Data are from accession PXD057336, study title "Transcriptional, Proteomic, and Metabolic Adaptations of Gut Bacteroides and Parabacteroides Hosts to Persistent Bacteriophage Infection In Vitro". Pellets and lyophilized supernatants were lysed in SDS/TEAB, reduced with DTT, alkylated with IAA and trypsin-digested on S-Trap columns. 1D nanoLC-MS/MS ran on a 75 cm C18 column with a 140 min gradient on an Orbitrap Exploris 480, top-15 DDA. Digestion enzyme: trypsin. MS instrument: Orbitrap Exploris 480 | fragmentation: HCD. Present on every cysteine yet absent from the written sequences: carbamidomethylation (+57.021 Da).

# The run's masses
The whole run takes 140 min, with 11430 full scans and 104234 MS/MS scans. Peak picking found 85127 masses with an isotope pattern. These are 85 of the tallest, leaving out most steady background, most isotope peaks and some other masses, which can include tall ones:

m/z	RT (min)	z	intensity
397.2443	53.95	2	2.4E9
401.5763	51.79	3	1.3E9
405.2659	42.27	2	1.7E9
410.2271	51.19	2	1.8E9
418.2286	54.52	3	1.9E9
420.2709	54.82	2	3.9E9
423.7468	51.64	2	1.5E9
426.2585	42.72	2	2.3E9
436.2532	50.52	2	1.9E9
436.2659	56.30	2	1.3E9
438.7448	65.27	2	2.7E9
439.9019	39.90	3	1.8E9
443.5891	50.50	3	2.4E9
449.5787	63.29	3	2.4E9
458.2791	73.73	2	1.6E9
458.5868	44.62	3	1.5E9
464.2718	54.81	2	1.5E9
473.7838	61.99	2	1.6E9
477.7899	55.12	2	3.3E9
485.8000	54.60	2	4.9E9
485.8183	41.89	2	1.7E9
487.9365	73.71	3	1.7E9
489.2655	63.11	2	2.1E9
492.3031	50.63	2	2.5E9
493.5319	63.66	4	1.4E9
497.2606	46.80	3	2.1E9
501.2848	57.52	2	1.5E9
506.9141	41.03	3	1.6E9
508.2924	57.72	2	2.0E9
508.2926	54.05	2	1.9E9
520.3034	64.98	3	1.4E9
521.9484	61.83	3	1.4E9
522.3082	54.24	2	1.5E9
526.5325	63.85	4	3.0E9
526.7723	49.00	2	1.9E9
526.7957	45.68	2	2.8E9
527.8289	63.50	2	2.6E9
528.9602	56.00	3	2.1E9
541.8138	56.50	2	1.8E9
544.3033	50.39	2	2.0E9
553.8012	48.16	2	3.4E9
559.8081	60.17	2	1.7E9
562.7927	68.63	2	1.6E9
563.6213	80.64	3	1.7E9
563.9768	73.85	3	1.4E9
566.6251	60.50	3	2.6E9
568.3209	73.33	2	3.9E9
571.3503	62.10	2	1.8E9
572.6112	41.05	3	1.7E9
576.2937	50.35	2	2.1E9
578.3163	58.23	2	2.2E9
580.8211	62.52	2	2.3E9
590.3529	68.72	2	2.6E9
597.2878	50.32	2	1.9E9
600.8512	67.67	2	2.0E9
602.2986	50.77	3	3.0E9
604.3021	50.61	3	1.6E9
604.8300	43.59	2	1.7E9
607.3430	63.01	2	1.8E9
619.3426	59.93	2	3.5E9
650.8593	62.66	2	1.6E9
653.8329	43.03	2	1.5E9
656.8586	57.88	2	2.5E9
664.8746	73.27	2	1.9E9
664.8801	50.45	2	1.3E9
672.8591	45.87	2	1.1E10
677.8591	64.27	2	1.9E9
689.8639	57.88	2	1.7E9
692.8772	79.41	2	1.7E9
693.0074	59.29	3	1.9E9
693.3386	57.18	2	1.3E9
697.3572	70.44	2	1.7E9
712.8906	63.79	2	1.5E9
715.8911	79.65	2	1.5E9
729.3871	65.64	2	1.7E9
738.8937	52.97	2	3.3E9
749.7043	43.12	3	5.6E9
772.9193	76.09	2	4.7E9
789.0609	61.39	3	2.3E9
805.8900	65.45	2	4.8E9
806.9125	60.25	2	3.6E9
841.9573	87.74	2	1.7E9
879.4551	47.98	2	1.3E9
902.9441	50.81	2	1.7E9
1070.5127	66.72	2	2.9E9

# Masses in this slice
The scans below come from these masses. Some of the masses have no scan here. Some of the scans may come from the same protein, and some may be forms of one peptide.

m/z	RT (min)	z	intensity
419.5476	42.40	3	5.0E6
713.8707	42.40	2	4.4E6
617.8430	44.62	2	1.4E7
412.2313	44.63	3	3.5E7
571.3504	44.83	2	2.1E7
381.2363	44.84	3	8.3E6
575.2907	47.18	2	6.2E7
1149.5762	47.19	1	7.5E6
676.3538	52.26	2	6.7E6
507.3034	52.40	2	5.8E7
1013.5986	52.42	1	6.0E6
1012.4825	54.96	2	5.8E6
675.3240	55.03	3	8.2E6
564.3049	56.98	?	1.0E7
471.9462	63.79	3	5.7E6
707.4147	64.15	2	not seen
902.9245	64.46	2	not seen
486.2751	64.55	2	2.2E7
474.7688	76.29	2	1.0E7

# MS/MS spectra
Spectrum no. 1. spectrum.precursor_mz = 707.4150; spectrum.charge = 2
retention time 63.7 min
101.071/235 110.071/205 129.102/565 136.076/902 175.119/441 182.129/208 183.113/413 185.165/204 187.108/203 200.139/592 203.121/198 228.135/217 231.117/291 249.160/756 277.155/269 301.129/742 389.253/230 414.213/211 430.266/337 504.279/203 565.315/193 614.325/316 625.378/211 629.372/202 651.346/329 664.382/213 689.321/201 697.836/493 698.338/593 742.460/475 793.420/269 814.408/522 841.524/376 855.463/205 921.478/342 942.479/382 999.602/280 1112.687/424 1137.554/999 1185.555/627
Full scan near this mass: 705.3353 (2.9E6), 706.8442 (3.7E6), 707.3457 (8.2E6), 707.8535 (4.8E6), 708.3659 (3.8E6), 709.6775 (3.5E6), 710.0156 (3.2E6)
What each peak is: 101.07 imm(Q) | 175.12 y1 | 203.12 a2 | 231.12 b2 | 629.37 y6 | 742.46 y7 | 841.52 y8
Candidates, best first:
- MVVDKVILAAQAR (prob. 0.90)
From: DNA gyrase subunit B (gyrB, A0A3E4KPK4, Bacteroides intestinalis)
Probably mixed in: QVNEQYFDTLR, charge 2, m/z 706.85; its peaks: 228.14 b2 | 389.25 y3 | 504.28 y4 | 651.35 y5 | 814.41 y6 | 1185.56 y9

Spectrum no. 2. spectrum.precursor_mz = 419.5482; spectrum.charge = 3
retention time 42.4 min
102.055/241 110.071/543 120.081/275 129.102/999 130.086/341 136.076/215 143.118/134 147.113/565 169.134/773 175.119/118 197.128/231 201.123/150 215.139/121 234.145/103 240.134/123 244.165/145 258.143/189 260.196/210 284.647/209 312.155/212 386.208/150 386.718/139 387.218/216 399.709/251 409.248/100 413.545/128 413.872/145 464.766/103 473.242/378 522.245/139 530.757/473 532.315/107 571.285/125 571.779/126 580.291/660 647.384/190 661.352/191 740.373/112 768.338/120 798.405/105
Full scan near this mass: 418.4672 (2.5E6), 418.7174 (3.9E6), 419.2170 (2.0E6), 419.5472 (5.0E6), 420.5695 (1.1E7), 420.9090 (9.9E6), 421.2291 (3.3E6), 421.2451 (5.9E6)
What each peak is: 102.06 imm(E) | 110.07 imm(H) | 120.08 imm(F) | 129.10 y1-H2O | 130.09 y1-NH3 | 147.11 y1 | 169.13 a2 | 197.13 b2 | 258.14 y2-NH3 | 312.16 b3 | 399.71 y6++ | 413.55 precursor-H2O+++ | 413.87 precursor-NH3+++ | 473.24 y7++ | 522.25 y8-NH3++ | 530.76 y8++ | 571.29 y9-H2O++ | 571.78 y9-NH3++ | 580.29 y9++ | 661.35 y5 | 798.41 y6
Candidates, best first:
- PVDFHEKEQK (prob. 0.99)
From: DNA gyrase subunit B (gyrB, A0A3E4KPK4, Bacteroides intestinalis)

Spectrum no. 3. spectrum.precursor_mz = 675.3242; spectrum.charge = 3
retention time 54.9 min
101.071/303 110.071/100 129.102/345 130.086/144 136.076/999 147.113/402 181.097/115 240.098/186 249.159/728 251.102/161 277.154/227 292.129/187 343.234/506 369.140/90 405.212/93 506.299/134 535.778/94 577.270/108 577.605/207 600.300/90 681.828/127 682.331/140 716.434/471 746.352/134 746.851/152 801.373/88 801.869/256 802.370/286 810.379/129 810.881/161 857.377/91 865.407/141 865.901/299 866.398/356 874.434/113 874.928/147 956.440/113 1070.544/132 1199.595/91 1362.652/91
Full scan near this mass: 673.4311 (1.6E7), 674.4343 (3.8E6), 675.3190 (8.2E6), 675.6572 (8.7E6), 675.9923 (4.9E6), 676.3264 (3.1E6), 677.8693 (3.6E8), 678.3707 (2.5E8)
What each peak is: 101.07 imm(Q) | 110.07 imm(H) | 129.10 y1-H2O | 130.09 y1-NH3 | 136.08 imm(Y) | 147.11 y1 | 249.16 a2 | 277.15 b2 | 292.13 internal YQ | 343.23 y3 | 405.21 b3 | 506.30 y4 | 535.78 y9++ | 600.30 y10++ | 681.83 y11++ | 682.33 y11++ iso1 | 716.43 y6 | 746.35 y12++ | 746.85 y12++ iso1 | 801.37 y13-H2O++ | 801.87 y13-NH3++ | 802.37 y13-NH3++ iso1 | 810.38 y13++ | 810.88 y13++ iso1 | 865.41 y14-H2O++ | 865.90 y14-NH3++ | 866.40 y14-NH3++ iso1 | 1070.54 y9 | 1199.60 y10 | 1362.65 y11
Candidates, best first:
- IYQQEYECGHPLYPVK (prob. 0.99)
From: DNA gyrase subunit B (gyrB, A0A3E4KPK4, Bacteroides intestinalis)

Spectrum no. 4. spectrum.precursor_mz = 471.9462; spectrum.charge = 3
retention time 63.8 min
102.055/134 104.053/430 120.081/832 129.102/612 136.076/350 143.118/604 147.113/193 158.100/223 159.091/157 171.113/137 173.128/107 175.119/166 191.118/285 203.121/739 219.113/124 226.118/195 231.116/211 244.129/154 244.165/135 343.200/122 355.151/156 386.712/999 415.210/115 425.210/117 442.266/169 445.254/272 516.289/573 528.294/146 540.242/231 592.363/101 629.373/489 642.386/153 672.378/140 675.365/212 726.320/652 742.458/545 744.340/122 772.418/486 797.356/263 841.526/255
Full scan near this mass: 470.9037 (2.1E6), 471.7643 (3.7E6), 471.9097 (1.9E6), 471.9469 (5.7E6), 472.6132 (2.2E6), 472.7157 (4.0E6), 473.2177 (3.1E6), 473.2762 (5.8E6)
The same neutral mass as scan 1, in a different charge state and at about the same time. Shared peaks include that scan's b2, y1, y6, y7 and y8.
What each peak is: 104.05 imm(M) | 175.12 y1 | 203.12 a2 | 231.12 b2 | 343.20 internal VDK | 442.27 internal VVDK | 445.25 y4 | 516.29 y5 | 592.36 y11++ | 629.37 y6 | 672.38 b6 | 742.46 y7 | 841.53 y8
Candidates, best first:
- MVVDKVILAAQAR (prob. 0.99)
From: DNA gyrase subunit B (gyrB, A0A3E4KPK4, Bacteroides intestinalis)
Probably mixed in: GLPFLHMK, charge 2, m/z 471.77; its peaks: 147.11 y1 | 171.11 b2 | 415.21 y3 | 528.29 y4 | 675.37 y5 | 772.42 y6

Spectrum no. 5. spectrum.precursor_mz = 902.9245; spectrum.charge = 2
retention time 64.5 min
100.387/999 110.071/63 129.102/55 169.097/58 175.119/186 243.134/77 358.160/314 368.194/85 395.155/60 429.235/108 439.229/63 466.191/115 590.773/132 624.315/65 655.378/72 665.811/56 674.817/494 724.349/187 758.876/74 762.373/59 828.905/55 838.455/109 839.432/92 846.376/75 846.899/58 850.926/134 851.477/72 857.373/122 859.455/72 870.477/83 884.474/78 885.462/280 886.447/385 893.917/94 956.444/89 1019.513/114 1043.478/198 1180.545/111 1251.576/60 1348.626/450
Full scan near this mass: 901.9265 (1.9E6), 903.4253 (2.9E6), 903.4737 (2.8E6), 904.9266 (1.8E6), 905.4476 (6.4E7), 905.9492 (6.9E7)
What each peak is: 110.07 imm(H) | 169.10 internal PA | 175.12 y1 | 243.13 b2 | 358.16 b3 | 590.77 y10++ | 665.81 y12-H2O++ | 674.82 y12++ | 724.35 y13++ | 762.37 b7 | 846.38 y15++ | 857.37 y7 | 893.92 precursor-H2O++ | 956.44 y8 | 1043.48 y9 | 1180.55 y10 | 1251.58 y11 | 1348.63 y12
Candidates, best first:
- LEDVPAHSVGEYFADR (prob. 0.99)
From: Glycosyl hydrolase (DWZ32_09755, A0AB37MCC9, Bacteroides intestinalis)

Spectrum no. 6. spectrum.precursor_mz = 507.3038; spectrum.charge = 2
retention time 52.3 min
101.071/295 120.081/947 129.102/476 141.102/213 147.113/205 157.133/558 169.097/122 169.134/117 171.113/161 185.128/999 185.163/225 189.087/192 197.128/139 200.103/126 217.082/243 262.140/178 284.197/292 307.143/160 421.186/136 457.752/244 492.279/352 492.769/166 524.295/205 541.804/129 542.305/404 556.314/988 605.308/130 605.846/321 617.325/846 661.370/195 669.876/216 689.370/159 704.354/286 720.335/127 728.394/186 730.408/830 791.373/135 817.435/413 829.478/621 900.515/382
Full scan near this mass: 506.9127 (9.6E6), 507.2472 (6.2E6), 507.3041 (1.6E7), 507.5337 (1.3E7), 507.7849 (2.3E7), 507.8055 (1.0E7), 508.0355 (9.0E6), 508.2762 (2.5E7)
What each peak is: 129.10 y1-H2O | 147.11 y1 | 157.13 a2 | 185.13 b2 | 284.20 b3 | 617.33 y6 | 730.41 y7 | 829.48 y8 | 900.52 y9
Candidates, best first:
- IAVIGENAVK (prob. 0.99)
From: Glycosyl hydrolase (DWZ32_09755, A0AB37MCC9, Bacteroides intestinalis)
Probably mixed in: SELAQAQADLANCK, charge 3, m/z 506.91; its peaks: 217.08 b2 | 307.14 y2 | 421.19 y3 | 605.31 y5 | 720.34 y6 | 791.37 y7

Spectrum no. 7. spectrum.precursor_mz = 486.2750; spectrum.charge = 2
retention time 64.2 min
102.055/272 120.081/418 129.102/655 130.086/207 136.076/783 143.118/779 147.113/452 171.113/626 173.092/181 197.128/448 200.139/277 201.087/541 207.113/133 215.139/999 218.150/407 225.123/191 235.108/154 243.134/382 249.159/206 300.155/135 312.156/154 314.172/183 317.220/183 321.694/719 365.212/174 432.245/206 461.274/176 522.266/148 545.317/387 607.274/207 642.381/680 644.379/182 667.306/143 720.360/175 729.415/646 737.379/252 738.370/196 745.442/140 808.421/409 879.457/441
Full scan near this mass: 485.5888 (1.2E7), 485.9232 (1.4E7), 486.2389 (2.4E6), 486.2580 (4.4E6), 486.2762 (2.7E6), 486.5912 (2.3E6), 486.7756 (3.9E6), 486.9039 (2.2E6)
What each peak is: 102.06 a1 | 129.10 y1-H2O | 130.09 y1-NH3 | 147.11 y1 | 215.14 a2 | 225.12 b2-H2O | 243.13 b2 | 312.16 b3-H2O | 317.22 y3 | 321.69 y6++ | 365.21 y7++ | 432.25 y4 | 642.38 y6 | 729.42 y7
Candidates, best first:
- ELSPLDGIK (prob. 0.80)
- EISPLDGLK (prob. 0.10)
From: Glycosyl hydrolase (DWZ32_09755, A0AB37MCC9, Bacteroides intestinalis)
Probably mixed in: VAELYAAFEKDAK, charge 3, m/z 485.59; its peaks: 171.11 b2 | 218.15 y2 | 300.16 b3 | 461.27 y4 | 737.38 y6 | 808.42 y7 | 879.46 y8

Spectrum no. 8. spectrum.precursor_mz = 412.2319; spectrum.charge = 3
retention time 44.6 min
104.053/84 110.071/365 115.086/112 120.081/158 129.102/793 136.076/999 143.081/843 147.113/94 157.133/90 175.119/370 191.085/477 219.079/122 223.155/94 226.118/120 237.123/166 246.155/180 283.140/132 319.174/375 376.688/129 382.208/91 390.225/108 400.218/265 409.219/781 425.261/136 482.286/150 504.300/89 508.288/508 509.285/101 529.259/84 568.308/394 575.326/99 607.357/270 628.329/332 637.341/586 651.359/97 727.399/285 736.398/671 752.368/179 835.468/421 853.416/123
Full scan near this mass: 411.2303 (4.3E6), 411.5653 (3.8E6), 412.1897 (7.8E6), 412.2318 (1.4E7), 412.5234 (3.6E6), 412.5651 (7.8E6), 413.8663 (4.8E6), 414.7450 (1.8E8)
What each peak is: 129.10 a2 | 136.08 imm(Y) | 175.12 y1 | 246.16 y2 | 382.21 b4-H2O | 400.22 b4 | 409.22 y3 | 482.29 y8++ | 508.29 y4 | 568.31 y10++ | 607.36 y5 | 628.33 b6 | 727.40 b7 | 736.40 y6 | 835.47 y7
Candidates, best first:
- VGDKVEVVYAR (prob. 0.99)
From: Glycosyl hydrolase (DWZ32_09755, A0AB37MCC9, Bacteroides intestinalis)
Probably mixed in: SMYTDPDHLR, charge 3, m/z 412.19; its peaks: 219.08 b2 | 425.26 y3 | 637.34 y5 | 752.37 y6 | 853.42 y7

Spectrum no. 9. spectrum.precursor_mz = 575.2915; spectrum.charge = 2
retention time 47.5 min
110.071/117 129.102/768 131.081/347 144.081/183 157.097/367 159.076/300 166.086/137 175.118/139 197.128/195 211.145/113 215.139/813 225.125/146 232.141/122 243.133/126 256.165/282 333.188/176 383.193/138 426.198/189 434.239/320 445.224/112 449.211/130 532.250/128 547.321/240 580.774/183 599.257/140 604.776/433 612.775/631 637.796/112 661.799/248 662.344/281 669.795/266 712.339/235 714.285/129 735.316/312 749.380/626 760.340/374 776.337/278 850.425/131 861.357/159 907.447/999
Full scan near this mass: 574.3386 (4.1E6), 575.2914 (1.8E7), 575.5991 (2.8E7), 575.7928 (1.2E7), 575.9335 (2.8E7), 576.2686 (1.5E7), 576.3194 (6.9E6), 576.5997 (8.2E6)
What each peak is: 175.12 y1 | 215.14 a2 | 225.13 b2-H2O | 243.13 b2 | 333.19 y3 | 383.19 b4-H2O | 434.24 y4 | 445.22 y9-H2O++ | 547.32 y5 | 662.34 y6 | 749.38 y7 | 850.43 y8 | 907.45 y9
Candidates, best first:
- EIGTSDITGTR (prob. 0.99)
From: DNA gyrase subunit B (gyrB, A0A3E4KPK4, Bacteroides intestinalis)

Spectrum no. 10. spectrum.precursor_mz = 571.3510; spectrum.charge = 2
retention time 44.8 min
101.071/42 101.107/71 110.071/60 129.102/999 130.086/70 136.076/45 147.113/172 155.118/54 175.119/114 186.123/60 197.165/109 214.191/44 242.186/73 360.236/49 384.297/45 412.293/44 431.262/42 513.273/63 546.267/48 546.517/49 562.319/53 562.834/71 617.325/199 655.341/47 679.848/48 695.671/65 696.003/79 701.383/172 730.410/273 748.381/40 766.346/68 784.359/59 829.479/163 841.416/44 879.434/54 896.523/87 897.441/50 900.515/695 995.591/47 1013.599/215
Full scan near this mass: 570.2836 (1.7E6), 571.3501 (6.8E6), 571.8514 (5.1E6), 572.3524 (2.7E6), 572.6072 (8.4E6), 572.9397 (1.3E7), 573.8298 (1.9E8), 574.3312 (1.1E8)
Compared with scan 6, this peptide measures about 128.09 Da heavier. Shared peaks include scan 6's y1, y6, y7, y8 and y9. Moved by the same mass: that scan's b3 to 412.29 (b4 here).
What each peak is: 101.11 a1 | 129.10 y1-H2O | 130.09 y1-NH3 | 147.11 y1 | 214.19 a2 | 242.19 b2 | 384.30 a4 | 412.29 b4 | 431.26 y4 | 562.83 precursor-NH3++ | 617.33 y6 | 730.41 y7 | 829.48 y8 | 896.52 b9 | 900.52 y9 | 995.59 b10 | 1013.60 y10
Candidates, best first:
- KIAVIGENAVK (prob. 0.99)
From: Glycosyl hydrolase (DWZ32_09755, A0AB37MCC9, Bacteroides intestinalis)

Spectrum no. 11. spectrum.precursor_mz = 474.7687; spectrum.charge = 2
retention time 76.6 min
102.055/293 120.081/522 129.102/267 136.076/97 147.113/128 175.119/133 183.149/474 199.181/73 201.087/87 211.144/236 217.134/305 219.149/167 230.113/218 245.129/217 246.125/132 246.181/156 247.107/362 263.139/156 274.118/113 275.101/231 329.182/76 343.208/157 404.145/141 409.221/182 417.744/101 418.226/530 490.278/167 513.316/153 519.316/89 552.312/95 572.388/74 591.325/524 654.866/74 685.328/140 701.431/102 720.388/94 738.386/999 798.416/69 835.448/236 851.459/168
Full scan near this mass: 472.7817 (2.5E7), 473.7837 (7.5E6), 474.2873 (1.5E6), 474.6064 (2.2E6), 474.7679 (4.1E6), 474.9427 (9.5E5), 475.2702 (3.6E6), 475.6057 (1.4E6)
What each peak is: 120.08 imm(F) | 175.12 y1 | 183.15 a2 | 211.14 b2 | 217.13 internal PF-CO | 245.13 internal PF | 343.21 y3 | 409.22 y7-H2O++ | 418.23 y7++ | 490.28 y4 | 591.33 y5 | 720.39 y6-H2O | 738.39 y6 | 835.45 y7
Candidates, best first:
- LPFTFPAR (prob. 0.99)
From: Glycosyl hydrolase (DWZ32_09755, A0AB37MCC9, Bacteroides intestinalis)

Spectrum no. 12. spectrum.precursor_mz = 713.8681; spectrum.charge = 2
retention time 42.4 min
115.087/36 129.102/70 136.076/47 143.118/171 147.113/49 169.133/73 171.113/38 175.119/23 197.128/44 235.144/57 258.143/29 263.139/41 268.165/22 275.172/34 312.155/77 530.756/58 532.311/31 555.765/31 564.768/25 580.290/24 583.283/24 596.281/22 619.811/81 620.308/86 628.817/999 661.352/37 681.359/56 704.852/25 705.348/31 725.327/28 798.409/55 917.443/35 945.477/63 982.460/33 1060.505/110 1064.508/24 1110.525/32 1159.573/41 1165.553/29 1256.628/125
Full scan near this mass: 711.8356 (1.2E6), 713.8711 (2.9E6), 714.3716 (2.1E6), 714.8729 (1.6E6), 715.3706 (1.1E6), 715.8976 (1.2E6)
Against scan 2, the neutral mass is about 170.10 Da heavier. The two peak together, so the shorter may have broken off the longer in the ion source. Recurring here: that scan's y1, y5, y6, y8++ and y9++.
What each peak is: 129.10 y1-H2O | 143.12 a2 | 147.11 y1 | 169.13 internal PV-CO | 171.11 b2 | 197.13 internal PV | 258.14 y2-NH3 | 268.17 b3 | 275.17 y2 | 312.16 internal PVD | 530.76 y8++ | 532.31 y4 | 580.29 y9++ | 596.28 internal PVDFH | 619.81 y10-H2O++ | 620.31 y10-NH3++ | 628.82 y10++ | 661.35 y5 | 725.33 internal PVDFHE | 798.41 y6 | 945.48 y7 | 1060.51 y8 | 1159.57 y9 | 1256.63 y10
Candidates, best first:
- GIPVDFHEKEQK (prob. 0.99)
From: DNA gyrase subunit B (gyrB, A0A3E4KPK4, Bacteroides intestinalis)

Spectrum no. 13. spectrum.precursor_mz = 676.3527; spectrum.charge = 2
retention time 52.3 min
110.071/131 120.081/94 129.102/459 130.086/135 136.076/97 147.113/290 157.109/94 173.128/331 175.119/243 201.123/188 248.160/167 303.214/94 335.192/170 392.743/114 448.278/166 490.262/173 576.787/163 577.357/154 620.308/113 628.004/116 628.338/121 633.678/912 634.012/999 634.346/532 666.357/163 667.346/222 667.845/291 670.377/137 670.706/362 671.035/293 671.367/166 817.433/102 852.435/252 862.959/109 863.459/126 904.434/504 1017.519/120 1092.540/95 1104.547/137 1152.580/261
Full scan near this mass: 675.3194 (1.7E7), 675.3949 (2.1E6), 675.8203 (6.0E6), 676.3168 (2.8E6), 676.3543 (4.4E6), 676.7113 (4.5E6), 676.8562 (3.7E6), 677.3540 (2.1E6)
What each peak is: 129.10 y1-H2O | 130.09 y1-NH3 | 136.08 imm(Y) | 147.11 y1 | 248.16 y2 | 335.19 y3 | 448.28 y4 | 667.35 precursor-H2O++ | 667.85 precursor-NH3++ | 904.43 b8 | 1017.52 b9 | 1104.55 b10
Candidates, best first:
- RPAMYIGDISTK (prob. 0.90)
From: DNA gyrase subunit B (gyrB, A0A3E4KPK4, Bacteroides intestinalis)

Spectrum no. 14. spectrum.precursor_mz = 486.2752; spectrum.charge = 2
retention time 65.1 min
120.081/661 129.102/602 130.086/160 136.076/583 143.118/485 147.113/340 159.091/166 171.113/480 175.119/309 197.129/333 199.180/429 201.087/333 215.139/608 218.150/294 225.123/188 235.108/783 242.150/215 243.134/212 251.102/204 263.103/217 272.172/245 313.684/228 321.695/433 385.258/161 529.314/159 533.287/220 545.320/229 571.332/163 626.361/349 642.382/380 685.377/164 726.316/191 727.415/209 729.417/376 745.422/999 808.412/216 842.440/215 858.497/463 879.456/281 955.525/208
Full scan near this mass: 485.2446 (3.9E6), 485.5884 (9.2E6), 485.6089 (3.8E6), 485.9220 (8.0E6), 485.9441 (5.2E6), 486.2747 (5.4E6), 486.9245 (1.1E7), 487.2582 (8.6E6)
What each peak is: 129.10 y1-H2O | 130.09 y1-NH3 | 147.11 y1 | 215.14 a2 | 225.12 b2-H2O | 243.13 b2 | 321.70 y6++ | 642.38 y6 | 729.42 y7
Candidates, best first:
- ELSPLDGIK (prob. 0.80)
- EISPLDGLK (prob. 0.10)
From: Glycosyl hydrolase (DWZ32_09755, A0AB37MCC9, Bacteroides intestinalis)
Probably mixed in: DFLQLDTPPEKR, charge 3, m/z 486.92; its peaks: 175.12 y1 | 263.10 b2 | 626.36 y5 | 727.42 y6 | 842.44 y7 | 955.53 y8

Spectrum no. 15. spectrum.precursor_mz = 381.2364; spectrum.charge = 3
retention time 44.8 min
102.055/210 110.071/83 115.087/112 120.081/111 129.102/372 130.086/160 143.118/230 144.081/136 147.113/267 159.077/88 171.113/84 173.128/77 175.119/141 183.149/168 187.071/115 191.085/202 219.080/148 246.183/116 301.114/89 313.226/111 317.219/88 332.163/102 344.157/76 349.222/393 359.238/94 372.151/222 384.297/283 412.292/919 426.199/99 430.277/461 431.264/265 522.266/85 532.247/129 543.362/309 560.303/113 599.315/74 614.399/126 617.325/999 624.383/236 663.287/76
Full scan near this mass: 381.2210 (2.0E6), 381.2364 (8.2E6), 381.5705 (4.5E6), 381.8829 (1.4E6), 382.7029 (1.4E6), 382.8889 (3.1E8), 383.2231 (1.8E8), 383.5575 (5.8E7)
The same neutral mass as scan 10, at another charge and at about the same time. Shared peaks include that scan's b4, y1, y4 and y6.
What each peak is: 102.06 imm(E) | 129.10 y1-H2O | 130.09 y1-NH3 | 147.11 y1 | 246.18 y2 | 301.11 internal GEN | 313.23 b3 | 317.22 y3 | 372.15 internal GENA | 384.30 a4 | 412.29 b4 | 431.26 y4 | 560.30 y5 | 599.32 y6-H2O | 617.33 y6
Candidates, best first:
- KIAVIGENAVK (prob. 0.99)
From: Glycosyl hydrolase (DWZ32_09755, A0AB37MCC9, Bacteroides intestinalis)
Probably mixed in: M[Oxidation]AIAIAR, charge 2, m/z 381.22; its peaks: 175.12 y1 | 219.08 b2 | 332.16 b3 | 359.24 y3 | 430.28 y4 | 543.36 y5 | 614.40 y6

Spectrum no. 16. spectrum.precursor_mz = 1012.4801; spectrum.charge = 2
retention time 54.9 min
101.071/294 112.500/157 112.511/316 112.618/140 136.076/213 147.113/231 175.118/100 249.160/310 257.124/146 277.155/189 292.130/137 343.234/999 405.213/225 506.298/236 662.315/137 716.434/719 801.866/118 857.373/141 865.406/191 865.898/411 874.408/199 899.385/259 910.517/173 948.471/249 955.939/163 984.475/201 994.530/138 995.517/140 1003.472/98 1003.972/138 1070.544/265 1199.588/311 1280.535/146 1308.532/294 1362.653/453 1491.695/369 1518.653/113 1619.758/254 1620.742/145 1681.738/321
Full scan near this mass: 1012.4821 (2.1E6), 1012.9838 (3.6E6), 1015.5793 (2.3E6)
The same neutral mass as scan 3, in a different charge state and at about the same time. Recurring here: scan 3's b3, y1, y3, y4, y6, y9, y10 and y11.
What each peak is: 101.07 imm(Q) | 136.08 imm(Y) | 147.11 y1 | 249.16 a2 | 257.12 internal QQ | 277.16 b2 | 292.13 internal YQ | 343.23 y3 | 405.21 b3 | 506.30 y4 | 662.32 b5 | 716.43 y6 | 801.87 y13-NH3++ | 865.41 y14-H2O++ | 865.90 y14-NH3++ | 874.41 y14++ | 910.52 y8 | 955.94 y15++ | 1003.47 precursor-H2O++ | 1003.97 precursor-NH3++ | 1070.54 y9 | 1199.59 y10 | 1280.54 a10 | 1308.53 b10 | 1362.65 y11 | 1491.70 y12 | 1619.76 y13 | 1681.74 b13
Candidates, best first:
- IYQQEYECGHPLYPVK (prob. 0.99)
From: DNA gyrase subunit B (gyrB, A0A3E4KPK4, Bacteroides intestinalis)

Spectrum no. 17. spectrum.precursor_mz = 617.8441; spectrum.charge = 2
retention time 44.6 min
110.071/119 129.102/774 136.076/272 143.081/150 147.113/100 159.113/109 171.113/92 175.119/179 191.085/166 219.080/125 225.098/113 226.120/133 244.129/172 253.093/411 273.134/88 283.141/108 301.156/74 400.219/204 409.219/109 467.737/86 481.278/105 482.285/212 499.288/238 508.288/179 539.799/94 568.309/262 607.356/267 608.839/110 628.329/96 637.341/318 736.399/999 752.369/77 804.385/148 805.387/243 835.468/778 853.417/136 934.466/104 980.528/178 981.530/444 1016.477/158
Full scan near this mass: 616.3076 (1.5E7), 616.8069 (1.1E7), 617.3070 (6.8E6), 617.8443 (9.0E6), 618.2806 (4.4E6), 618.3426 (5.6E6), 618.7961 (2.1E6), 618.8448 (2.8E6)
The same neutral mass as scan 8, in a different charge state and at about the same time. Recurring here: scan 8's y1, y3, y4, y5, y6, y7, y8++ and y10++.
What each peak is: 129.10 a2 | 136.08 imm(Y) | 175.12 y1 | 244.13 a3 | 400.22 b4 | 409.22 y3 | 481.28 b5-H2O | 482.29 y8++ | 499.29 b5 | 508.29 y4 | 539.80 y9++ | 568.31 y10++ | 607.36 y5 | 608.84 precursor-H2O++ | 628.33 b6 | 736.40 y6 | 835.47 y7
Candidates, best first:
- VGDKVEVVYAR (prob. 0.99)
From: Glycosyl hydrolase (DWZ32_09755, A0AB37MCC9, Bacteroides intestinalis)
Probably mixed in: SMYTDPDHLR, charge 2, m/z 617.78; its peaks: 219.08 b2 | 637.34 y5 | 752.37 y6 | 853.42 y7 | 1016.48 y8

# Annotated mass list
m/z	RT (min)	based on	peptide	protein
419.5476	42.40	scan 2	PVDFHEKEQK	gyrB
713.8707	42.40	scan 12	GIPVDFHEKEQK	gyrB
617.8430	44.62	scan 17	VGDKVEVVYAR	Glycosyl hydrolase (A0AB37MCC9)
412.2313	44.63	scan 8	VGDKVEVVYAR	Glycosyl hydrolase (A0AB37MCC9)
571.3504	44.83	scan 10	KIAVIGENAVK	Glycosyl hydrolase (A0AB37MCC9)
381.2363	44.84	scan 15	KIAVIGENAVK	Glycosyl hydrolase (A0AB37MCC9)
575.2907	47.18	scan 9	EIGTSDITGTR	gyrB
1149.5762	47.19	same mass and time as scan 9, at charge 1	EIGTSDITGTR	gyrB
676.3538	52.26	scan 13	RPAMYIGDISTK	gyrB
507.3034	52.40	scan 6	IAVIGENAVK	Glycosyl hydrolase (A0AB37MCC9)
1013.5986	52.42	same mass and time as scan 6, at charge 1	IAVIGENAVK	Glycosyl hydrolase (A0AB37MCC9)
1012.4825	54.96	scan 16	IYQQEYECGHPLYPVK	gyrB
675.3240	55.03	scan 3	IYQQEYECGHPLYPVK	gyrB
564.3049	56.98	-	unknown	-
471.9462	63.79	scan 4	MVVDKVILAAQAR	gyrB
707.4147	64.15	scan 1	MVVDKVILAAQAR	gyrB
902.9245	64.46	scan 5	LEDVPAHSVGEYFADR	Glycosyl hydrolase (A0AB37MCC9)
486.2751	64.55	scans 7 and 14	ELSPLDGIK (I or L uncertain)	Glycosyl hydrolase (A0AB37MCC9)
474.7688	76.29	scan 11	LPFTFPAR	Glycosyl hydrolase (A0AB37MCC9)

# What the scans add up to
- Scans 1, 2, 3, 4, 9, 12, 13 and 16: 6 peptides of DNA gyrase subunit B (gyrB, A0A3E4KPK4, Bacteroides intestinalis). These scans cover residues 30-41, 84-95, 147-173 and 382-394 of its 653 residues.
- Scans 5, 6, 7, 8, 10, 11, 14, 15 and 17: 6 peptides of Glycosyl hydrolase (DWZ32_09755, A0AB37MCC9, Bacteroides intestinalis). These scans cover residues 380-390, 406-414, 417-427 and 560-583 of its 740 residues.